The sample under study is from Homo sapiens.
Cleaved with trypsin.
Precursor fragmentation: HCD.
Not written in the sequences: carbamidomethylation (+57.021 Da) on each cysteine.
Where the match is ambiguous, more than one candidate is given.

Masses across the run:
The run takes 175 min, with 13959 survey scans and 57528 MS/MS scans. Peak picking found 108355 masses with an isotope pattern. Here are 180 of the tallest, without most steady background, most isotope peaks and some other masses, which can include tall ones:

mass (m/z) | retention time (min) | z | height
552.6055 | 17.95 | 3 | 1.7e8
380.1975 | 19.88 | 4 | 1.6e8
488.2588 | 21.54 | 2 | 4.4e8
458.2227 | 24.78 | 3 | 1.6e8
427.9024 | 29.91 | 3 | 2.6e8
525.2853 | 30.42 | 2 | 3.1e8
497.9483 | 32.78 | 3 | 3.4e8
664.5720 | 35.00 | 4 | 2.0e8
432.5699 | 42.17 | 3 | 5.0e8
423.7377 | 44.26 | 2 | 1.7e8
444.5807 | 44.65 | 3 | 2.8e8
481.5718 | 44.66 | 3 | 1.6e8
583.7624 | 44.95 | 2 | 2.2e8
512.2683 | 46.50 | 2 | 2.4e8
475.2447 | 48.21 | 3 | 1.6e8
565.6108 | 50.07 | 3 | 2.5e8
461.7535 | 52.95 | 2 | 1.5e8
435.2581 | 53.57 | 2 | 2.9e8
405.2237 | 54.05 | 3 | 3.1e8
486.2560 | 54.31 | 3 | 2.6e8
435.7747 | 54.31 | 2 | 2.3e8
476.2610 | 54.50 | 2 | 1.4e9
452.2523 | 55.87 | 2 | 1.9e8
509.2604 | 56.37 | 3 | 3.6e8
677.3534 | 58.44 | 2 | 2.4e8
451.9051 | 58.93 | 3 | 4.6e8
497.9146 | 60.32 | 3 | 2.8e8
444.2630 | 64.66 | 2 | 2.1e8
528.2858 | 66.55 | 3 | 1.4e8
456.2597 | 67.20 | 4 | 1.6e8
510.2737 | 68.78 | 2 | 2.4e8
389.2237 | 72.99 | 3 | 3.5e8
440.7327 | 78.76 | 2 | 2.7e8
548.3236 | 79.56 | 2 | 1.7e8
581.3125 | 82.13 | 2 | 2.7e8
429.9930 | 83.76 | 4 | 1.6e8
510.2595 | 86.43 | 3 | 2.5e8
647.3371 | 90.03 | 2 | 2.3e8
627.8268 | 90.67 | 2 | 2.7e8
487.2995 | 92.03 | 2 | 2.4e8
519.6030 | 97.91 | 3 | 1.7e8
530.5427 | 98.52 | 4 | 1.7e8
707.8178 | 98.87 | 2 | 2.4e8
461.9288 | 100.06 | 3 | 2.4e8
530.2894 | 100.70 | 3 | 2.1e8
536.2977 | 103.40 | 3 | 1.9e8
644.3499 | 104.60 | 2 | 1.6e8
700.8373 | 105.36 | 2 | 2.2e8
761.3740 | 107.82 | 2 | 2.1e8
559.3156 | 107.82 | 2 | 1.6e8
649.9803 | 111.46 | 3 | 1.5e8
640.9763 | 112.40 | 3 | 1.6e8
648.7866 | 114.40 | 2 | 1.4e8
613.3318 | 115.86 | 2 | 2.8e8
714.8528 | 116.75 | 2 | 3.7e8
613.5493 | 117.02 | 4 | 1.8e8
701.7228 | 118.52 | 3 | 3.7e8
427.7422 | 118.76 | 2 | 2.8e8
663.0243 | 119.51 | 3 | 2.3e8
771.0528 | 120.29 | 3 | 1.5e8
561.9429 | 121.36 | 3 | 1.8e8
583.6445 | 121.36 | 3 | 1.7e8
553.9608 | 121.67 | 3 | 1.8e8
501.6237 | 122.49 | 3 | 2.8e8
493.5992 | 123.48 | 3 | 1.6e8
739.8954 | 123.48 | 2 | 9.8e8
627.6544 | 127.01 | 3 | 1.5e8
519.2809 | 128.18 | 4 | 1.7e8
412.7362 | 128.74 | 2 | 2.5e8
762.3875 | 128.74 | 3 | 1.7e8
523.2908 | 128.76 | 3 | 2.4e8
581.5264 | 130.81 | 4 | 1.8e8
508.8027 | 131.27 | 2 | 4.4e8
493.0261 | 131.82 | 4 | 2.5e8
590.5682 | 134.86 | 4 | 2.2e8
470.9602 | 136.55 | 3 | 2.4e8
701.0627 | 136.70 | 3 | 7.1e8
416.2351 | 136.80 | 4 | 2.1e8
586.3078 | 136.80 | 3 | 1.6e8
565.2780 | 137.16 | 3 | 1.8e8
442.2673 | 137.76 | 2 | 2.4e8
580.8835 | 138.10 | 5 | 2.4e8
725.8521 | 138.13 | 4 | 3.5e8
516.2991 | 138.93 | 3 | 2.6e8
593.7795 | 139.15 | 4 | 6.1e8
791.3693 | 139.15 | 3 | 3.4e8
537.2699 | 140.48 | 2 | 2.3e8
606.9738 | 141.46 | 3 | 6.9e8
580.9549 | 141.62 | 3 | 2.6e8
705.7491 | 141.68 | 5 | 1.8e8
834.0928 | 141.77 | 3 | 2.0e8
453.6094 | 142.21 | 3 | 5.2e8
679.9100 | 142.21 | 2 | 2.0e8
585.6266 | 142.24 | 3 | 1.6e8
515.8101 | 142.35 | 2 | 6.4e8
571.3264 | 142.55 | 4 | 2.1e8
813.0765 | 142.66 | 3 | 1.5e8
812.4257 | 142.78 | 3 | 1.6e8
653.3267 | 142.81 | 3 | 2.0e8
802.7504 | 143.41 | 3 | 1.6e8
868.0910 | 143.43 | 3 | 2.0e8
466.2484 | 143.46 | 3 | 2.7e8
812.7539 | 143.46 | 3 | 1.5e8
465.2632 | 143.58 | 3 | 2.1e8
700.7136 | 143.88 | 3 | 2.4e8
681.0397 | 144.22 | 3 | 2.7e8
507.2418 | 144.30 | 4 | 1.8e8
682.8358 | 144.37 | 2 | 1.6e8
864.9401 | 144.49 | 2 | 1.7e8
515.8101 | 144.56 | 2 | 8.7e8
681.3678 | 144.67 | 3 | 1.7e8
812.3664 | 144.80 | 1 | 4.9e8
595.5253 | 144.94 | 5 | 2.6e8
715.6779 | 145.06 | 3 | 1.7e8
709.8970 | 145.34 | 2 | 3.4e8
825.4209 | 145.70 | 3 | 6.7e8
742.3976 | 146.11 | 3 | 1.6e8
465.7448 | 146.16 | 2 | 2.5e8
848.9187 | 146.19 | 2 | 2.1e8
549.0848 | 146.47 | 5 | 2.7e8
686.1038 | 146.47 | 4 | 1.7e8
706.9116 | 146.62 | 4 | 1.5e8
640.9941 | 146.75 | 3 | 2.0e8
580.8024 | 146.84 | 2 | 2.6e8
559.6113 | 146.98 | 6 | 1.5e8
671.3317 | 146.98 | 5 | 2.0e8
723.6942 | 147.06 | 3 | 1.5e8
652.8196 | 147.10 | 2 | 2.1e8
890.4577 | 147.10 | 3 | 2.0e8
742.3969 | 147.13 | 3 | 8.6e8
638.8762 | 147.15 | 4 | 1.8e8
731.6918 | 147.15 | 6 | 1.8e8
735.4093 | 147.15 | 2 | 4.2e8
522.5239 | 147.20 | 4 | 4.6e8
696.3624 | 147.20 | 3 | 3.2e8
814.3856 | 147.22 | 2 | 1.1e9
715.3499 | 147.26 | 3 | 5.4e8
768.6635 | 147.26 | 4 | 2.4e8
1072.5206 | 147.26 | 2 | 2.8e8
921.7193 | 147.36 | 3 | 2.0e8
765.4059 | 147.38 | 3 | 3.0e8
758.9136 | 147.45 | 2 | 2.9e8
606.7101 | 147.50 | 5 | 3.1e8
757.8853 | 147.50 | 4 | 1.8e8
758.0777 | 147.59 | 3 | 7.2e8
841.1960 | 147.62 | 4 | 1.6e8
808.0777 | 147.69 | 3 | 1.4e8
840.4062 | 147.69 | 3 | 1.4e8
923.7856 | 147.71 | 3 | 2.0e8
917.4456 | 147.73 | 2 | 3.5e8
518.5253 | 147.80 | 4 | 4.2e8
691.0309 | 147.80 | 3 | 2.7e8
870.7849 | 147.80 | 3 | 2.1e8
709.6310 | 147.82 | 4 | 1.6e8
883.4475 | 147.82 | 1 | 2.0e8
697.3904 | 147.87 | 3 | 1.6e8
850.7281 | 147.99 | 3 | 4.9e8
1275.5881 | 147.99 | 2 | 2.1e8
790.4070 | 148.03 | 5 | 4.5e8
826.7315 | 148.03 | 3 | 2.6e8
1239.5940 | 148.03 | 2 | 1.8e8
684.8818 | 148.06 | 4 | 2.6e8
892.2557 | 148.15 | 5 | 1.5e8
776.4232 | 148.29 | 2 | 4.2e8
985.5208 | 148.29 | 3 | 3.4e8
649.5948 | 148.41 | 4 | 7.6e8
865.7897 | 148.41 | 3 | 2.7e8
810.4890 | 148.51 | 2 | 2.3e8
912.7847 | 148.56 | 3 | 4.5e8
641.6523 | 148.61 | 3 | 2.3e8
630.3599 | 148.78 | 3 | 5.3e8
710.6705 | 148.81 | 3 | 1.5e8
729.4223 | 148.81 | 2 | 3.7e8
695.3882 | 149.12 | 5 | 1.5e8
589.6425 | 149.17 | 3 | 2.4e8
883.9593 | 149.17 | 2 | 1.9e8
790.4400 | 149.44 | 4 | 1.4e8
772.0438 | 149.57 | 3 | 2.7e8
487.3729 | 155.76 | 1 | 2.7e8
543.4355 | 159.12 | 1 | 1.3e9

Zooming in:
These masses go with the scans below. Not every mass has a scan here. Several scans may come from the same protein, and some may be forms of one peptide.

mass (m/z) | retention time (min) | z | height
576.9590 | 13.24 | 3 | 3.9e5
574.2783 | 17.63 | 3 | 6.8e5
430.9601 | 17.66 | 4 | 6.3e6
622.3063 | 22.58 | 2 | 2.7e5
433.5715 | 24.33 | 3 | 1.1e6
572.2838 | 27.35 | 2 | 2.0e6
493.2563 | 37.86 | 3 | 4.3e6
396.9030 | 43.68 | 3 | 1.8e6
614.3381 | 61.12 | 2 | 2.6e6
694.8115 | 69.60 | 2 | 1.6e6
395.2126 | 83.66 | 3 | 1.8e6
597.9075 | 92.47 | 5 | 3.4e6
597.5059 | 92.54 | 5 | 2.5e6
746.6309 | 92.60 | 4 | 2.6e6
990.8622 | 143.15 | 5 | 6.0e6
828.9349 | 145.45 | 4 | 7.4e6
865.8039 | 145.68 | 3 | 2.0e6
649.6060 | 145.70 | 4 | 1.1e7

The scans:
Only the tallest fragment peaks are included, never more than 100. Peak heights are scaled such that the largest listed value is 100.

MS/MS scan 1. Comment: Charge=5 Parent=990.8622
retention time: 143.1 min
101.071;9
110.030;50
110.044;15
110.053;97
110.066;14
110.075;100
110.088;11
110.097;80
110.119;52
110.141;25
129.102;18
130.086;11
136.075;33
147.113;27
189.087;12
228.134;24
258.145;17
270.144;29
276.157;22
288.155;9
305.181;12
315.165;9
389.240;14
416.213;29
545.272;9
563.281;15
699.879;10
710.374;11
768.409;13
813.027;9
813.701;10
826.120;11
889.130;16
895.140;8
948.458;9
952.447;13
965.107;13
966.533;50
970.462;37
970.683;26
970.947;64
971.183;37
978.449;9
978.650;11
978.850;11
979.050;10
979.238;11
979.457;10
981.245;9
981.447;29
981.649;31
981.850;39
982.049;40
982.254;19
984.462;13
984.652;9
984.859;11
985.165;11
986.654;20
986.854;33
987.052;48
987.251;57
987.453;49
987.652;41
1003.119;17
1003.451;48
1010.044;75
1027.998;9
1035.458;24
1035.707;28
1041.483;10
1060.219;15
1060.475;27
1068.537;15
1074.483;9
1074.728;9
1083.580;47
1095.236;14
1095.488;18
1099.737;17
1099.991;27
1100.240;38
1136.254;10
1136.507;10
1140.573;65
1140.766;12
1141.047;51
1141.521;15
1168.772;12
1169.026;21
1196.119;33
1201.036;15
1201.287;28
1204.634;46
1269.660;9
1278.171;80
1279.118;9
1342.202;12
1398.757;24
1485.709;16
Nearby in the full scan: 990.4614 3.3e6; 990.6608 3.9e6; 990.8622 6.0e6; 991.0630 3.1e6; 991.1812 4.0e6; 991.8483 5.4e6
Assigned peaks: -
Peptide: no confident match

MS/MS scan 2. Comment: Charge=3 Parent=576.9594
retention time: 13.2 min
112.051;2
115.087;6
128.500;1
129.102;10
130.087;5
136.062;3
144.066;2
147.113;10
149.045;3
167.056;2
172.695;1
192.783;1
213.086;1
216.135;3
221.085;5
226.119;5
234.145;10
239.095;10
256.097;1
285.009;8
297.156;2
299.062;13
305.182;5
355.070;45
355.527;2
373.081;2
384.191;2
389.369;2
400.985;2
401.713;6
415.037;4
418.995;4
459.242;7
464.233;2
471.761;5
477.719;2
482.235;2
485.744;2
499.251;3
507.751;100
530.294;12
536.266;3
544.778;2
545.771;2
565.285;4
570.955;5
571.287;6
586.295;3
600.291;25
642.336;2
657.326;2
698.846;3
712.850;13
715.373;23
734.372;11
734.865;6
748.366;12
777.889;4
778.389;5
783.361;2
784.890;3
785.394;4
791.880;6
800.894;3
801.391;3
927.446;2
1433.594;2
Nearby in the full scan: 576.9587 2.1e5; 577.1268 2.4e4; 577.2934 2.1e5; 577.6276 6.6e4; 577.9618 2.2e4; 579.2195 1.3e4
Assigned peaks: y1 +K = 147.113, y2 +S = 234.145, y3 +A = 305.182, y5 +PQ = 530.294, y7 +GQ = 715.373, b9++ = 507.751, b10++ +G = 536.266, b11++ +Q = 600.291, b13++ +PQ = 712.850, b14++ +A = 748.366, b15++ +S = 791.880, y1-H2O = 129.102, y1-NH3 = 130.087, y2-H2O = 216.135, b7-H2O = 785.394, b9-NH3++ = 499.251, b15-NH3++ = 783.361, parent-H2O+++ = 570.955, parent-NH3+++ = 571.287, int. QP = 226.119, int. PQA = 297.156
Peptide: [Carbamyl]-TSRSTARPNGQPQASK
Posterior probability: 25%
Runners-up: other 75%
Source protein: Ras-related protein Rab-5B (RAB5B, P61020), if the peptide is right

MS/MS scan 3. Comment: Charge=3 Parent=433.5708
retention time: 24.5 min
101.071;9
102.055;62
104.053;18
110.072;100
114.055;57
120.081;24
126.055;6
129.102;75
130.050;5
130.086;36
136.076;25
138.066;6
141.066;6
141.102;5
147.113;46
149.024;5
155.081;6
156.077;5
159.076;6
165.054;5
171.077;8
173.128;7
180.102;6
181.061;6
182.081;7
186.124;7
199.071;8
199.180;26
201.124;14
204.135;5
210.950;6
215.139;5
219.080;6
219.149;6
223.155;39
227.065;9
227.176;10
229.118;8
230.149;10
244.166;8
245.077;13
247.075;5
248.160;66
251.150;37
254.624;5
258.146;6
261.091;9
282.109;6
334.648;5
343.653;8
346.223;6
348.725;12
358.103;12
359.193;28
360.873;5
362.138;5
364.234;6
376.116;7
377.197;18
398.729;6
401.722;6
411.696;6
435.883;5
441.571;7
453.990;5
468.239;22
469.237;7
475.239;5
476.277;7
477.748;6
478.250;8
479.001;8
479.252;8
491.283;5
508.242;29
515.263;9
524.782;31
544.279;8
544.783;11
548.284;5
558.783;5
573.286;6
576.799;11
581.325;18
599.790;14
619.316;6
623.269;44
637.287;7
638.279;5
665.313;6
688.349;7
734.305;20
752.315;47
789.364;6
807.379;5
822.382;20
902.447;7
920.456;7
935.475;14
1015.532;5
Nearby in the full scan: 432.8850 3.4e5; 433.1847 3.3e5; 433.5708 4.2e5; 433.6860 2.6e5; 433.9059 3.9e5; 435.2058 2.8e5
Assigned peaks: y1 +K = 147.113, y2 +G = 204.135, y8 = 822.382, y8++ = 411.696, y9 +I = 935.475, y9++ = 468.239, y10++ +I = 524.782, y11++ +L = 581.325, b2 +HL = 251.150, b3 +I = 364.234, b10++ = 548.284, b11++ +G = 576.799, y1-H2O = 129.102, y1-NH3 = 130.086, y2-H2O = 186.124, y6-NH3 = 544.279, b3-H2O = 346.223, a2 = 223.155, imm(H) = 110.072
Peptide: HLIICTRGSGGK
Posterior probability: 99%
Source protein: Ras-specific guanine nucleotide-releasing factor 1 (RASGRF1, Q13972)

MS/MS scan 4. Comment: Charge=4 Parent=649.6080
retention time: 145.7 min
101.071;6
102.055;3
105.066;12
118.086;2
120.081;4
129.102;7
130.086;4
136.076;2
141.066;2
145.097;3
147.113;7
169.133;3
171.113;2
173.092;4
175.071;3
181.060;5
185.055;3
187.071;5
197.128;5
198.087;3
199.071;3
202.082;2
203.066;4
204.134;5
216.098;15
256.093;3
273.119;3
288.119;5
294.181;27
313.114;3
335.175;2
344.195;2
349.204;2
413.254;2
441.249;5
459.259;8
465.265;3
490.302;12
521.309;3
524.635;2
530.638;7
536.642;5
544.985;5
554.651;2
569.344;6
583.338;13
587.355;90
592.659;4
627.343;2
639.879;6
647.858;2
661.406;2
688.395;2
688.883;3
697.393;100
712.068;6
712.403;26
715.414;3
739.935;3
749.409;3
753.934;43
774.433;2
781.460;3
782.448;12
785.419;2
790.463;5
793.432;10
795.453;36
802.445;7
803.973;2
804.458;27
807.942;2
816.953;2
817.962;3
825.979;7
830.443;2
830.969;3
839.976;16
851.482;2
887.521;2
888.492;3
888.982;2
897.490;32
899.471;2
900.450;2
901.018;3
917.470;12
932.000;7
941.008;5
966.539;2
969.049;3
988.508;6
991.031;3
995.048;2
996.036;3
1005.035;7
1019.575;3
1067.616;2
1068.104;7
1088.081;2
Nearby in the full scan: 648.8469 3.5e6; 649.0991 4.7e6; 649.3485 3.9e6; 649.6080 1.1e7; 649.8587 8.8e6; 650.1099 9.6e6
Assigned peaks: y1 +K = 147.113, y2 +F = 294.181, y4 +PV = 490.302, y5 +P = 587.355, y6 +Q = 715.414, y7 +S = 802.445, y8 +D = 917.470, y9 +A = 988.508, b2 +VP = 197.128, b7 = 781.460, b10++ +RLD = 583.338, b11++ +L = 639.879, b12++ +D = 697.393, b12+++ = 465.265, b13++ +L = 753.934, b14++ +T = 804.458, b14+++ = 536.642, b15++ +A = 839.976, b16++ +D = 897.490, b17++ +S = 941.008, b18++ +Q = 1005.035, y1-H2O = 129.102, y1-NH3 = 130.086, y7-NH3 = 785.419, y8-NH3 = 900.450, b12-NH3++ = 688.883, b14-H2O++ = 795.453, b15-H2O++ = 830.969, b16-H2O++ = 888.492, b16-NH3++ = 888.982, b17-H2O++ = 932.000, b18-H2O++ = 996.036, a2 = 169.133, int. TA-CO = 145.097, int. TA = 173.092, int. DS-CO = 175.071, int. DS-H2O = 185.055, int. AD = 187.071, int. SQ-H2O = 198.087, int. DS = 203.066, int. SQ = 216.098, int. TAD = 288.119, int. PVF = 344.195, int. PPVF = 441.249, imm(Q) = 101.071, imm(E) = 102.055, imm(F) = 120.081
Peptide: VPRVSLERLDLDLTADSQPPVFK
Posterior probability: 99%
Source protein: Transcription intermediary factor 1-beta (TRIM28, Q13263)

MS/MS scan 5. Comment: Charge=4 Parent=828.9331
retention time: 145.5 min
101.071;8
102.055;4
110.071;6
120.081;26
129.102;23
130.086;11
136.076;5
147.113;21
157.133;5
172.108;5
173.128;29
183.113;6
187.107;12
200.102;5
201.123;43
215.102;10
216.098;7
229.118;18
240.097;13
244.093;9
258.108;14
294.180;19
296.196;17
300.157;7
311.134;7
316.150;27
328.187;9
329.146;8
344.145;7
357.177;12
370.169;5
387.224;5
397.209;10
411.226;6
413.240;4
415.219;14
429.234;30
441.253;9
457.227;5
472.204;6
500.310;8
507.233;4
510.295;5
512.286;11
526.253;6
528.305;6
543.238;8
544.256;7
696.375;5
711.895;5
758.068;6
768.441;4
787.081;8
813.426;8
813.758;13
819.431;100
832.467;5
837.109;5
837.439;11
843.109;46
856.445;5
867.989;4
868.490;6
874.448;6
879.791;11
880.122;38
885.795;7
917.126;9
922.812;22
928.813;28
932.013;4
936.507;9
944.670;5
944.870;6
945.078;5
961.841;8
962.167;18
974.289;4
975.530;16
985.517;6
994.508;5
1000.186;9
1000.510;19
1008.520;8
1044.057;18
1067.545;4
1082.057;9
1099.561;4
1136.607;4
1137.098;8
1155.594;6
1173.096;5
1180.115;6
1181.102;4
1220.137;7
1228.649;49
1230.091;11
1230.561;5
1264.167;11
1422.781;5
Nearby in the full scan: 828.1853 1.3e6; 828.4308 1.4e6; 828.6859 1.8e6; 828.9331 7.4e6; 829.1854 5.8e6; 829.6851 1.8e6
Assigned peaks: y1 +K = 147.113, y2 +F = 294.180, y3 +F = 441.253, y4 +A = 512.286, y12 = 1422.781, y12++ = 711.895, y13++ +L = 768.441, y14++ +Q = 832.467, y15++ +A = 867.989, y16++ +Q = 932.013, y17++ +S = 975.530, y18++ +H = 1044.057, y18+++ = 696.375, y20++ +GQ = 1136.607, y20+++ = 758.068, y21++ +S = 1180.115, y21+++ = 787.081, y22++ +P = 1228.649, y22+++ = 819.431, y23++ +A = 1264.167, y23+++ = 843.109, y24+++ +Q = 885.795, y25+++ +E = 928.813, y26+++ +V = 961.841, y27+++ +D = 1000.186, b2 +LS = 201.123, b4 +LD = 429.234, b5 +V = 528.305, b8 +EQA = 856.445, y1-H2O = 129.102, y1-NH3 = 130.086, y22-NH3++ = 1220.137, b2-H2O = 183.113, b3-H2O = 296.196, b4-H2O = 411.226, b5-H2O = 510.295, a2 = 173.128, a5 = 500.310, int. QA-CO = 172.108, int. DV-CO = 187.107, int. QA = 200.102, int. DV = 215.102, int. SQ = 216.098, int. LD = 229.118, int. EQ-H2O = 240.097, int. EQ = 258.108, int. EQA-H2O = 311.134, int. SLD = 316.150, int. LDV = 328.187, int. EQA = 329.146, int. DVE = 344.145, int. VEQ = 357.177, int. PSGQ = 370.169, int. SLDV = 415.219, int. LDVE = 457.227, int. DVEQ = 472.204, int. PSGQH = 507.233, imm(Q) = 101.071, imm(E) = 102.055, imm(H) = 110.071, imm(F) = 120.081, y15++ iso1 = 868.490, y26+++ iso1 = 962.167
Peptide: LSLDVEQAPSGQHSQAQLSGQQQRLLAFFK via the M+1 peak
Posterior probability: 99%
Source protein: DNA-directed RNA polymerase, mitochondrial (POLRMT, O00411)

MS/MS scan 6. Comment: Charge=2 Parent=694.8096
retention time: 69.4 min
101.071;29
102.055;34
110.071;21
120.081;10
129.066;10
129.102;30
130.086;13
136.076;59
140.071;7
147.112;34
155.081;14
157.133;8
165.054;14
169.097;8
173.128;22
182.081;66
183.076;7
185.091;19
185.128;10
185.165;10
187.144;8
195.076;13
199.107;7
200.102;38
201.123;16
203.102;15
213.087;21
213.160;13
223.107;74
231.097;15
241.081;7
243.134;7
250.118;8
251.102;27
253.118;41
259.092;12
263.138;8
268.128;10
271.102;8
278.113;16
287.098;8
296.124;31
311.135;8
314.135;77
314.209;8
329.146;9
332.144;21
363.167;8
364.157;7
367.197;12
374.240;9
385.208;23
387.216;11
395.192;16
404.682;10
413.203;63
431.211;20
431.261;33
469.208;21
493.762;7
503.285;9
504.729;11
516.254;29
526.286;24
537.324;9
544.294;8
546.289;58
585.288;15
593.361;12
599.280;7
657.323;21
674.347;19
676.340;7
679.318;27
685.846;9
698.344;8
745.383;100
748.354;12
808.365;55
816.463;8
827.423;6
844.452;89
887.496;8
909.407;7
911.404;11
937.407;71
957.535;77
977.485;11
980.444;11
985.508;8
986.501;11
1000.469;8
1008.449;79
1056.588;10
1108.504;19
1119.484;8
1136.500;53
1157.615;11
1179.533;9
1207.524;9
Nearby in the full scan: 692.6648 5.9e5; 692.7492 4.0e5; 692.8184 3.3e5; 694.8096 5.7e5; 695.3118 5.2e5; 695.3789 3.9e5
Assigned peaks: y1 +Y = 182.081, y2 +A = 253.118, b3 +RMV = 387.216, b4 +E = 516.254, b5 +Y = 679.318, b6 +E = 808.365, b6++ = 404.682, b7 +E = 937.407, b7++ = 469.208, b8 +A = 1008.449, b8++ = 504.729, b9 +Q = 1136.500, b10 +A = 1207.524, y3-H2O = 363.167, b9-NH3 = 1119.484, a7 = 909.407, a8 = 980.444, a9 = 1108.504, int. EAQ-H2O = 311.135, int. EAQ = 329.146, imm(Q) = 101.071, imm(E) = 102.055, imm(Y) = 136.076
Peptide: RMVEYEEAQAY
Posterior probability: 99%
Source protein: Ras-related protein Rab-5B (RAB5B, P61020)

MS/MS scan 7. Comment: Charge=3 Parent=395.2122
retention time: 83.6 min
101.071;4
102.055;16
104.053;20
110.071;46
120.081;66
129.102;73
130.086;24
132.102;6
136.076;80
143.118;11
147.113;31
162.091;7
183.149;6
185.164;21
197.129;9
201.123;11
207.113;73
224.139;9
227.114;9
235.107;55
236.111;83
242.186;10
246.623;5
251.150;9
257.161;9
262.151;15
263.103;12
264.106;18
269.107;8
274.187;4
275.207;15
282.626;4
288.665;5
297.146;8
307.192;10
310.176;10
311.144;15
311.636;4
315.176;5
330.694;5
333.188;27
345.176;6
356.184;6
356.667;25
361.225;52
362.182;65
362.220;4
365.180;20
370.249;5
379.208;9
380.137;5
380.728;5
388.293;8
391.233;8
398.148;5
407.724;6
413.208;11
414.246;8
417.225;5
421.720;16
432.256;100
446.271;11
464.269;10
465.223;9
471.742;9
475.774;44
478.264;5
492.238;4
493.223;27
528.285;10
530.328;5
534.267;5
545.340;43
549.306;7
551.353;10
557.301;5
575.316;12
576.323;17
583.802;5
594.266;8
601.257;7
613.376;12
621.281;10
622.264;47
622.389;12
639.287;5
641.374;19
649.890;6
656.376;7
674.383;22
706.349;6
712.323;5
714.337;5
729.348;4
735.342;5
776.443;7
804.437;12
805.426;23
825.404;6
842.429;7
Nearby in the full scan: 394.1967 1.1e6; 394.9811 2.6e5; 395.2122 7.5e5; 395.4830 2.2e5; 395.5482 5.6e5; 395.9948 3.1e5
Assigned peaks: y2 +RV = 274.187, y4 +AS = 432.256, y5 +L = 545.340, y6 +E = 674.383, y7 +M = 805.426, y8++ +H = 471.742, y9++ +L = 528.285, b3 +QLH = 379.208, b5 +ME = 639.287, y2-NH3 = 257.161, y4-H2O = 414.246, y6-H2O = 656.376, b2-H2O = 224.139, b3-NH3 = 362.182, b4-H2O = 492.238, b4-NH3 = 493.223, b4-H2O++ = 246.623, b5-H2O = 621.281, b5-NH3 = 622.264, b5-H2O++ = 311.144, b5-NH3++ = 311.636, b6-NH3 = 735.342, a1 = 101.071, int. ASR = 315.176, int. HME-H2O = 380.137, int. HME = 398.148, imm(E) = 102.055, imm(M) = 104.053, imm(H) = 110.071
Peptide: QLHMELASRV
Posterior probability: 99%
Source protein: DNA-directed RNA polymerase, mitochondrial (POLRMT, O00411)

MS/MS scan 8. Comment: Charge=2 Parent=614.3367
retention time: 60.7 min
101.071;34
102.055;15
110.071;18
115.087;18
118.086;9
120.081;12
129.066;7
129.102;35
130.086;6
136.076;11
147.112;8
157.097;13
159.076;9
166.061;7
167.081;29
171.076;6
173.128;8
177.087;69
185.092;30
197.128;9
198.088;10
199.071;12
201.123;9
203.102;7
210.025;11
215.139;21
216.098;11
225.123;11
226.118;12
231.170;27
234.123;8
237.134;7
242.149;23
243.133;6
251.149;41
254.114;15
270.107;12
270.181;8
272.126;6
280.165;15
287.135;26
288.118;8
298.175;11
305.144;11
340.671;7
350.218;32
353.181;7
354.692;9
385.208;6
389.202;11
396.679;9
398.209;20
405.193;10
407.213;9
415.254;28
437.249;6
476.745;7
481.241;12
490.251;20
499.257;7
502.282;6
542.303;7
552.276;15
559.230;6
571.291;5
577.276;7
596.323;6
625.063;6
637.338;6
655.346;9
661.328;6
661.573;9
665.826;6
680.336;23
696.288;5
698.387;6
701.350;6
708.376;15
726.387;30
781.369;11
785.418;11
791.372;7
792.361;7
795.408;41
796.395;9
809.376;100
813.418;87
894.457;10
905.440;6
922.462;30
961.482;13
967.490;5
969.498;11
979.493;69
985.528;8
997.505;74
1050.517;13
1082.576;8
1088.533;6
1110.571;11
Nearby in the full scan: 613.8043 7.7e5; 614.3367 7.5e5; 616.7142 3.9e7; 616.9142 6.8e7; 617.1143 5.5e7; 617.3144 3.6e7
Assigned peaks: y1 +V = 118.086, y2 +I = 231.170, y4 +PS = 415.254, y5 +S = 502.282, y9 = 985.528, b2 +EL = 243.133, b5 +QRQ = 655.346, b6 +A = 726.387, b7 +S = 813.418, b7++ = 407.213, b9 +PS = 997.505, b9++ = 499.257, b2-H2O = 225.123, b3-H2O = 353.181, b5-H2O = 637.338, b6-H2O = 708.376, b6-H2O++ = 354.692, b7-H2O = 795.408, b7-NH3 = 796.395, b7-H2O++ = 398.209, b9-H2O = 979.493, b9-H2O++ = 490.251, a1 = 102.055, a2 = 215.139, int. SPS-H2O = 254.114, int. SPS = 272.126, int. PSI-H2O = 280.165, int. QAS = 287.135, int. PSI = 298.175, int. SPSI = 385.208, imm(Q) = 101.071
Peptide: ELQRQASPSIV
Posterior probability: 99%
Source protein: Ras-related protein Rab-5B (RAB5B, P61020)

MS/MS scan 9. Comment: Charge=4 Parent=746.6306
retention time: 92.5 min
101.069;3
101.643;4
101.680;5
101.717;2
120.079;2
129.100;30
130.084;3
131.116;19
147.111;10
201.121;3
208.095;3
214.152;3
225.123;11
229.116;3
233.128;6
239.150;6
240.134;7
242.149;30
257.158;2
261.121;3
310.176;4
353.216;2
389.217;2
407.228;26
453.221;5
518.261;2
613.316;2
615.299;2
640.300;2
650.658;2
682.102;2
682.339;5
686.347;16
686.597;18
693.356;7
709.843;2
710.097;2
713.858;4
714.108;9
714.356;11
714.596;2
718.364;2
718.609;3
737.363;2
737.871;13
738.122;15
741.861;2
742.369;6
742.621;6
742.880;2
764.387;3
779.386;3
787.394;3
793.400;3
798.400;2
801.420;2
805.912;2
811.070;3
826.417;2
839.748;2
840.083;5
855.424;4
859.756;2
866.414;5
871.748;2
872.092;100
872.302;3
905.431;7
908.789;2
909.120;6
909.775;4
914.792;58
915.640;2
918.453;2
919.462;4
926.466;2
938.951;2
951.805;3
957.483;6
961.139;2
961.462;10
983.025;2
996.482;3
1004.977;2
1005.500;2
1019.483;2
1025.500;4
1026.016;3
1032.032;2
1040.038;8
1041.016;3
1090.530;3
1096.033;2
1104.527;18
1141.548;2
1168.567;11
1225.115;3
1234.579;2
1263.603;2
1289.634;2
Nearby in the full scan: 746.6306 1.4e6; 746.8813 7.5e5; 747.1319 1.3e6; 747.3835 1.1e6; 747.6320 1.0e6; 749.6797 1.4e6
Assigned peaks: y1 +K = 147.111, y2 +Y = 310.176, y3 +P = 407.228, y6 +SAQ = 693.356, y8 +PD = 905.431, y8++ = 453.221, y9 +N = 1019.483, y14++ = 801.420, y16++ +CD = 938.951, y22+++ = 839.748, y23+++ +P = 872.092, y24+++ +K = 914.792, y24++++ = 686.347, y25+++ +Q = 957.483, y25++++ = 718.364, b2 +LQ = 242.149, b16++ = 926.466, b17++ +I = 983.025, b18++ +N = 1040.038, b20+++ +PD = 764.387, b21+++ +S = 793.400, b22++ +A = 1225.115, b23+++ +Q = 859.756, y1-NH3 = 130.084, y3-H2O = 389.217, y4-NH3 = 518.261, y13-H2O++ = 714.356, b2-NH3 = 225.123, b3-NH3 = 353.216, a2 = 214.152, parent-NH3++++ = 742.369, int. PY-CO = 233.128, int. PY = 261.121, imm(Q) = 101.069, y24++++ iso1 = 686.597, y25++++ iso1 = 718.609, parent-NH3++++ iso1 = 742.621, y22+++ iso1 = 840.083
Peptide: LQKPNAAIRDCDRAIEINPDSAQPYK
Posterior probability: 99%
Source protein: Hsc70-interacting protein (ST13, P50502) (or a close relative)

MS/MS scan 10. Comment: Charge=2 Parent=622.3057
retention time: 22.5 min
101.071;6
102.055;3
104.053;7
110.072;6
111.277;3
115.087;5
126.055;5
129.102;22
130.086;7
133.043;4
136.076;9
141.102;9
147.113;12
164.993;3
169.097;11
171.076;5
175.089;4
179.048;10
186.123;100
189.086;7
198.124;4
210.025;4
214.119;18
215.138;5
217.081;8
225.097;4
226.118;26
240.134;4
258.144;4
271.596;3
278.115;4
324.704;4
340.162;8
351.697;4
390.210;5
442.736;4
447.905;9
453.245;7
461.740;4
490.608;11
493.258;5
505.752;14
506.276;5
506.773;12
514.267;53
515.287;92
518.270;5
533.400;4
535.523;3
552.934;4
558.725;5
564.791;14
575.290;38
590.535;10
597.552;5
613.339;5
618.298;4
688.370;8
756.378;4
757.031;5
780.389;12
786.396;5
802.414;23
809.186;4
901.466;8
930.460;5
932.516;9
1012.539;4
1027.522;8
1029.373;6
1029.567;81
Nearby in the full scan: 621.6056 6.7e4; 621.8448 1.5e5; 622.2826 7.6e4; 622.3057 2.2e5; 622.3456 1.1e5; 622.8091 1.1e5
Assigned peaks: y4 = 390.210, y6 +GA = 518.270, y7 +G = 575.290, y8 +L = 688.370, y9 +N = 802.414, y10 +Q = 930.460, y11 +P = 1027.522, y11++ = 514.267, b2 +SE = 217.081, y11-NH3++ = 505.752, a2 = 189.086, int. PQN = 340.162, int. PQNL = 453.245, imm(Q) = 101.071, imm(E) = 102.055
Peptide: SEPQNLGGAAGRS
Posterior probability: 99%
Source protein: Ras-related protein Rab-5B (RAB5B, P61020)

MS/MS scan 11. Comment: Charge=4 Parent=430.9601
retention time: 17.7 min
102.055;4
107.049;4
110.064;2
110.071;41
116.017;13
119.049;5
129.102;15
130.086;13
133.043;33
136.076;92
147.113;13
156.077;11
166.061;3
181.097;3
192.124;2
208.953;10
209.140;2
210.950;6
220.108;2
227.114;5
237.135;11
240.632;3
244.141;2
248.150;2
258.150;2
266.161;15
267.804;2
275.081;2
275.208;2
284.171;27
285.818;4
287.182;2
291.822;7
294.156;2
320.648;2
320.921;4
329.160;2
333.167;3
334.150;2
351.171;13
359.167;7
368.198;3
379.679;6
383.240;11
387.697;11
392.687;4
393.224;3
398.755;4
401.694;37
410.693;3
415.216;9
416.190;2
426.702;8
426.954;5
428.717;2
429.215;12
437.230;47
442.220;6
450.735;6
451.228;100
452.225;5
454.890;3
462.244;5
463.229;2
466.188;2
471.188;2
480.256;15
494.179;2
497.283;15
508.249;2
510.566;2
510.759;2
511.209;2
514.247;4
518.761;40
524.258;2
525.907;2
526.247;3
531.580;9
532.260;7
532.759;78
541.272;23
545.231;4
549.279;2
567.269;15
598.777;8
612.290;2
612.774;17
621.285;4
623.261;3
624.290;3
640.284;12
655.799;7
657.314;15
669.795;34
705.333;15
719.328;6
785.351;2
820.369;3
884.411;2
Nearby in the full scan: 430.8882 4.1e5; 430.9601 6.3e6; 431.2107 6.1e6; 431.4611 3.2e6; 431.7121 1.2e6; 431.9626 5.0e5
Assigned peaks: y1 +K = 147.113, y2 +H = 284.171, y3 +V = 383.240, y3++ = 192.124, y4 +N = 497.283, y5 +C = 657.314, y5++ = 329.160, y6 +Y = 820.369, y6++ = 410.693, y11+++ = 454.890, b2 +SR = 244.141, b3 +D = 359.167, b4 +G = 416.190, b5 +E = 545.231, b6++ +R = 351.171, b7++ +T = 401.694, b8++ +V = 451.228, b9++ +Y = 532.759, b10++ +C = 612.774, b11++ +N = 669.795, b12++ +V = 719.328, y1-H2O = 129.102, y1-NH3 = 130.086, y2-H2O = 266.161, y4-NH3 = 480.256, y4-NH3++ = 240.632, y5-NH3 = 640.284, y5-NH3++ = 320.648, b2-NH3 = 227.114, b7-NH3 = 785.351, b7-H2O++ = 392.687, b8-H2O++ = 442.220, parent-NH3++++ = 426.702, int. VH-CO = 209.140, int. VH = 237.135, int. CN = 275.081, int. CNVH = 511.209, imm(E) = 102.055, imm(H) = 110.071, imm(C(cam)) = 133.043, imm(Y) = 136.076, parent-NH3++++ iso1 = 426.954
Peptide: SRDGERTVYCNVHK
Posterior probability: 99%
Source protein: Transcription intermediary factor 1-beta (TRIM28, Q13263)

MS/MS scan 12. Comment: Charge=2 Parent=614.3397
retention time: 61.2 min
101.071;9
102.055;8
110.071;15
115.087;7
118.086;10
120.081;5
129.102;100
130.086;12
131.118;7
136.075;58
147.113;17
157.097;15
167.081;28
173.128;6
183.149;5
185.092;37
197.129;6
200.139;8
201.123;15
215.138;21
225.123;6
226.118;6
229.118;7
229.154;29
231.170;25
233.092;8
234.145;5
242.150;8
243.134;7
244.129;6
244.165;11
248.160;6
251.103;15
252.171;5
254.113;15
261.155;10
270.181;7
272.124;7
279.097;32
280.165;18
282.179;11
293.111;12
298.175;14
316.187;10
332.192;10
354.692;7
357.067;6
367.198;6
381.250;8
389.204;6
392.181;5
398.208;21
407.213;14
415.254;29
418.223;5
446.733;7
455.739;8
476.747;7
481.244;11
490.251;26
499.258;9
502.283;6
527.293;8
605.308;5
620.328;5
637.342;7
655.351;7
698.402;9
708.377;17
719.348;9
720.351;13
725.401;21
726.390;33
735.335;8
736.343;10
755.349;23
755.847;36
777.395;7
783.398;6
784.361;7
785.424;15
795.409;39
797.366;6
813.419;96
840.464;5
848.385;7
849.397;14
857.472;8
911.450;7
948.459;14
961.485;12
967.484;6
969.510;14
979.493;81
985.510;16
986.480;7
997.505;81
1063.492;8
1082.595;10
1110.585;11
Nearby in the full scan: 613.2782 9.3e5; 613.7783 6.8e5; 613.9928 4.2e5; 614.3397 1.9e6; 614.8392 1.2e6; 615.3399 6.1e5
Same precursor as scan 8. The peaks in common include scan 8's b7, b7++, b9, b9++, y1, y2, y4 and y5.
Assigned peaks: y1 +V = 118.086, y2 +I = 231.170, y4 +PS = 415.254, y5 +S = 502.283, y8 +RQA = 857.472, b2 +EL = 243.134, b4 +QR = 527.293, b5 +Q = 655.351, b6 +A = 726.390, b7 +S = 813.419, b7++ = 407.213, b8++ +P = 455.739, b9 +S = 997.505, b9++ = 499.258, b10 +I = 1110.585, y8-NH3 = 840.464, b2-H2O = 225.123, b5-H2O = 637.342, b6-H2O = 708.377, b6-H2O++ = 354.692, b7-H2O = 795.409, b7-H2O++ = 398.208, b8-H2O++ = 446.733, b9-H2O = 979.493, b9-H2O++ = 490.251, a1 = 102.055, a2 = 215.138, a7 = 785.424, a9 = 969.510, a10 = 1082.595, int. SPS-H2O = 254.113, int. SPS = 272.124, int. PSI-H2O = 280.165, int. PSI = 298.175, imm(Q) = 101.071
Peptide: ELQRQASPSIV
Posterior probability: 99%
Source protein: Ras-related protein Rab-5B (RAB5B, P61020)

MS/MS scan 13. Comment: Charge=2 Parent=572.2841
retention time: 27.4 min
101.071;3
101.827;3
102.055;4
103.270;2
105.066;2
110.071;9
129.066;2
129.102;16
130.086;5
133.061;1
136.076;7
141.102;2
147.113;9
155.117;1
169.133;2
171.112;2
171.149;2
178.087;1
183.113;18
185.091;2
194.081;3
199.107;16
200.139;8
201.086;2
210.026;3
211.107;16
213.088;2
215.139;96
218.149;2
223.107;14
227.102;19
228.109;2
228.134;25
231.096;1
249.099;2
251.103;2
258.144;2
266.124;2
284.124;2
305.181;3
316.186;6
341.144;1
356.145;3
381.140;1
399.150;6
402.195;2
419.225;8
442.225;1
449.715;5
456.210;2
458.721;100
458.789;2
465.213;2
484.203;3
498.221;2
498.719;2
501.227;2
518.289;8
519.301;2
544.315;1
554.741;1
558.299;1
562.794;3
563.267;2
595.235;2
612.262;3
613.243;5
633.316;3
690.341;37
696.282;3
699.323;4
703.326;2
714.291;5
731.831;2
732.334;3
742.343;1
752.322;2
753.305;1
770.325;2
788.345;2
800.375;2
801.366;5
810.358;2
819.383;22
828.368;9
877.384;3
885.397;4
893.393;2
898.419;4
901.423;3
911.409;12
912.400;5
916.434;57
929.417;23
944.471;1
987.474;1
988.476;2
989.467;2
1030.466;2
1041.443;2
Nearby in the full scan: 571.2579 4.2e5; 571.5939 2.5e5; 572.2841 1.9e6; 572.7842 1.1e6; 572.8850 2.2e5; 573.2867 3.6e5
Assigned peaks: y1 +K = 147.113, y2 +A = 218.149, y3 +S = 305.181, y4 +N = 419.225, y5 +V = 518.289, y6 +D = 633.316, y7 +G = 690.341, y8 +E = 819.383, y9 +P = 916.434, y9++ = 458.721, b2 +LN = 228.134, y1-H2O = 129.102, y1-NH3 = 130.086, y4-NH3 = 402.195, y8-H2O = 801.366, y9-H2O = 898.419, y9-H2O++ = 449.715, b2-NH3 = 211.107, a2 = 200.139, int. PE-CO = 199.107, int. PE = 227.102, int. PEG = 284.124, int. NPE = 341.144, int. PEGD = 399.150, int. PEGDV = 498.221, int. PEGDVN = 612.262, imm(E) = 102.055
Peptide: LNPEGDVNSAK
Posterior probability: 99%
Source protein: RNA-binding protein 12 (RBM12, Q9NTZ6)

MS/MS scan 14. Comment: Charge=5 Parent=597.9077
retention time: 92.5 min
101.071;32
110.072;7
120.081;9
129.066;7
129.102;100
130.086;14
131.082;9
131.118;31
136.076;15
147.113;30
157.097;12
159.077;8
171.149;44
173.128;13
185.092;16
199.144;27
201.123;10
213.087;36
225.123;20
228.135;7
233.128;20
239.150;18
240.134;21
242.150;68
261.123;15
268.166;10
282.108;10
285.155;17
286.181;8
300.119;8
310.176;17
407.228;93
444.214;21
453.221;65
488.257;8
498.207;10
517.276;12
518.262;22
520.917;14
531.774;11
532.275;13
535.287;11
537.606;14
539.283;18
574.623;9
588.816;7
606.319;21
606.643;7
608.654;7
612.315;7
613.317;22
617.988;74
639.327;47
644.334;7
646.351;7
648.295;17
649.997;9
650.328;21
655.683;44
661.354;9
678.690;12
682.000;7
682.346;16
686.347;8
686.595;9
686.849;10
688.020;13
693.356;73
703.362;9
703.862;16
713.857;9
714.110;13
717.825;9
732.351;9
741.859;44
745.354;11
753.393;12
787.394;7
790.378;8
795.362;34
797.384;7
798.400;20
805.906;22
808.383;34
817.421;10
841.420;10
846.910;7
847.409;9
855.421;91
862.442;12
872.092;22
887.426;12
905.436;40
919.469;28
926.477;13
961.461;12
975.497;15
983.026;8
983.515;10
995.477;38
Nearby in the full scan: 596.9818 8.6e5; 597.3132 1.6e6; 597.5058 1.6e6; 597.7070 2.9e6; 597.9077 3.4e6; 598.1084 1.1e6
Assigned peaks: y1 +K = 147.113, y2 +Y = 310.176, y3 +P = 407.228, y4 +Q = 535.287, y5 +A = 606.319, y6 +S = 693.356, y7 +D = 808.383, y8 +P = 905.436, y8++ = 453.221, y23+++ = 872.092, b2 +LQ = 242.150, b16++ = 926.477, b16+++ = 617.988, b17++ +I = 983.026, b17+++ = 655.683, y1-H2O = 129.102, y1-NH3 = 130.086, y4-H2O = 517.276, y4-NH3 = 518.262, y7-H2O = 790.378, y8-H2O = 887.426, y8-H2O++ = 444.214, b2-NH3 = 225.123, int. PDS-H2O = 282.108, int. PDS = 300.119, imm(Q) = 101.071, imm(Y) = 136.076
Peptide: LQKPNAAIRDCDRAIEINPDSAQPYK via the M+2 peak
Posterior probability: 85%
Runners-up: LQKPN[Deamidated]AAIRDCDRAIEINPDSAQPYK via the M+1 peak 5%
A deamidated peptide is hard to tell from a heavier isotope of the unmodified one.
Source protein: Hsc70-interacting protein (ST13, P50502) (or a close relative)

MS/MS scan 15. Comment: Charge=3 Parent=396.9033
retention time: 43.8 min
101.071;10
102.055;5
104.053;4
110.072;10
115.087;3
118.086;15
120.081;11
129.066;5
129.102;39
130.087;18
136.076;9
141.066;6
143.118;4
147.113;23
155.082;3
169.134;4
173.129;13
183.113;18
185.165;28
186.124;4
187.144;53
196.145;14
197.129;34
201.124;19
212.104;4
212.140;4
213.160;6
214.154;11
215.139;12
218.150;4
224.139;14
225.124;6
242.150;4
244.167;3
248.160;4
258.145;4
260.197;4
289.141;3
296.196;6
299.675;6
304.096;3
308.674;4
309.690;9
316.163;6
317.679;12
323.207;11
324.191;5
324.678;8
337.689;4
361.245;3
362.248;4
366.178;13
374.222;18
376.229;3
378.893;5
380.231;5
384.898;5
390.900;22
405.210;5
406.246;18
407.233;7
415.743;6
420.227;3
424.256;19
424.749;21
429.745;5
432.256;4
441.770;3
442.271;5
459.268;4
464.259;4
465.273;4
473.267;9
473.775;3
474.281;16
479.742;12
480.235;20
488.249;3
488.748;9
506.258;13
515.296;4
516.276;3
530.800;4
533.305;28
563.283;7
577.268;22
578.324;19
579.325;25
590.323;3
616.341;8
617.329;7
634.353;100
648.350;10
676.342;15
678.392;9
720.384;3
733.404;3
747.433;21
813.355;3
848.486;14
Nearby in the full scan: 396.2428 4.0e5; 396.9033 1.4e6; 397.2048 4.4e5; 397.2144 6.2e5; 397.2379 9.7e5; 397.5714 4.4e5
Assigned peaks: y1 +K = 147.113, y3 +RE = 432.256, y4 +T = 533.305, y5 +T = 634.353, y5++ = 317.679, y6 +I = 747.433, y6++ = 374.222, y7 +T = 848.486, y7++ = 424.749, y8++ +V = 474.281, b2 +QL = 242.150, b4 +VT = 442.271, y1-H2O = 129.102, y1-NH3 = 130.087, y2-H2O = 258.145, y4-H2O = 515.296, y4-NH3 = 516.276, y5-H2O = 616.341, y5-NH3 = 617.329, y5-H2O++ = 308.674, y7-H2O++ = 415.743, y8-H2O++ = 465.273, b2-H2O = 224.139, b2-NH3 = 225.124, b3-H2O = 323.207, b3-NH3 = 324.191, b4-H2O = 424.256, a1 = 101.071, a2 = 214.154, parent-H2O+++ = 390.900, int. TTRE = 488.249, imm(E) = 102.055
Peptide: QLVTITTREK
Posterior probability: 99%
Source protein: ARF GTPase-activating protein GIT1 (GIT1, Q9Y2X7)

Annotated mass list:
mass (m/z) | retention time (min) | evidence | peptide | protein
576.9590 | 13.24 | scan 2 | [Carbamyl]-TSRSTARPNGQPQASK (only a guess) | RAB5B, if the peptide is right
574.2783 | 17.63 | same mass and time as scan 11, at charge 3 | SRDGERTVYCNVHK | TRIM28
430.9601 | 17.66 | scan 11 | SRDGERTVYCNVHK | TRIM28
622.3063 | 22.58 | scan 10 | SEPQNLGGAAGRS | RAB5B
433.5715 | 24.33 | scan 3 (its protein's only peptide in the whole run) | HLIICTRGSGGK | RASGRF1 (rests on one peptide)
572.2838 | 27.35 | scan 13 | LNPEGDVNSAK | RBM12
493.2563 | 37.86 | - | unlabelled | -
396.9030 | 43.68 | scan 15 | QLVTITTREK | GIT1
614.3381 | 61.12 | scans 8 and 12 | ELQRQASPSIV | RAB5B
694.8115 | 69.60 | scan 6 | RMVEYEEAQAY | RAB5B
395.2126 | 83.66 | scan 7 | QLHMELASRV | POLRMT
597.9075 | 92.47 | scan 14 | LQKPNAAIRDCDRAIEINPDSAQPYK via the M+2 peak | ST13 (or a close relative)
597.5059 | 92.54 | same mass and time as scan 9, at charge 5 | LQKPNAAIRDCDRAIEINPDSAQPYK | ST13 (or a close relative)
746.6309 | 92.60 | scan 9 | LQKPNAAIRDCDRAIEINPDSAQPYK | ST13 (or a close relative)
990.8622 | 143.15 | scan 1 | unlabelled | -
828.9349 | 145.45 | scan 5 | LSLDVEQAPSGQHSQAQLSGQQQRLLAFFK via the M+1 peak | POLRMT
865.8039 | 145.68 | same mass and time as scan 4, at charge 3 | VPRVSLERLDLDLTADSQPPVFK | TRIM28
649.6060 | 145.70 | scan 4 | VPRVSLERLDLDLTADSQPPVFK | TRIM28

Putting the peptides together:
- Scans 4 and 11: 2 peptides of Transcription intermediary factor 1-beta (TRIM28, Q13263). These scans cover residues 200-213 and 485-507 of its 835 residues.
- Scans 5 and 7: 2 peptides of DNA-directed RNA polymerase, mitochondrial (POLRMT, O00411). These scans cover residues 202-231 and 403-412 of its 1230 residues.
- Scans 6, 8, 10 and 12: 3 peptides of Ras-related protein Rab-5B (RAB5B, P61020). These scans cover residues 117-127, 141-151 and 184-196 of its 215 residues. Scan 2 may belong here too.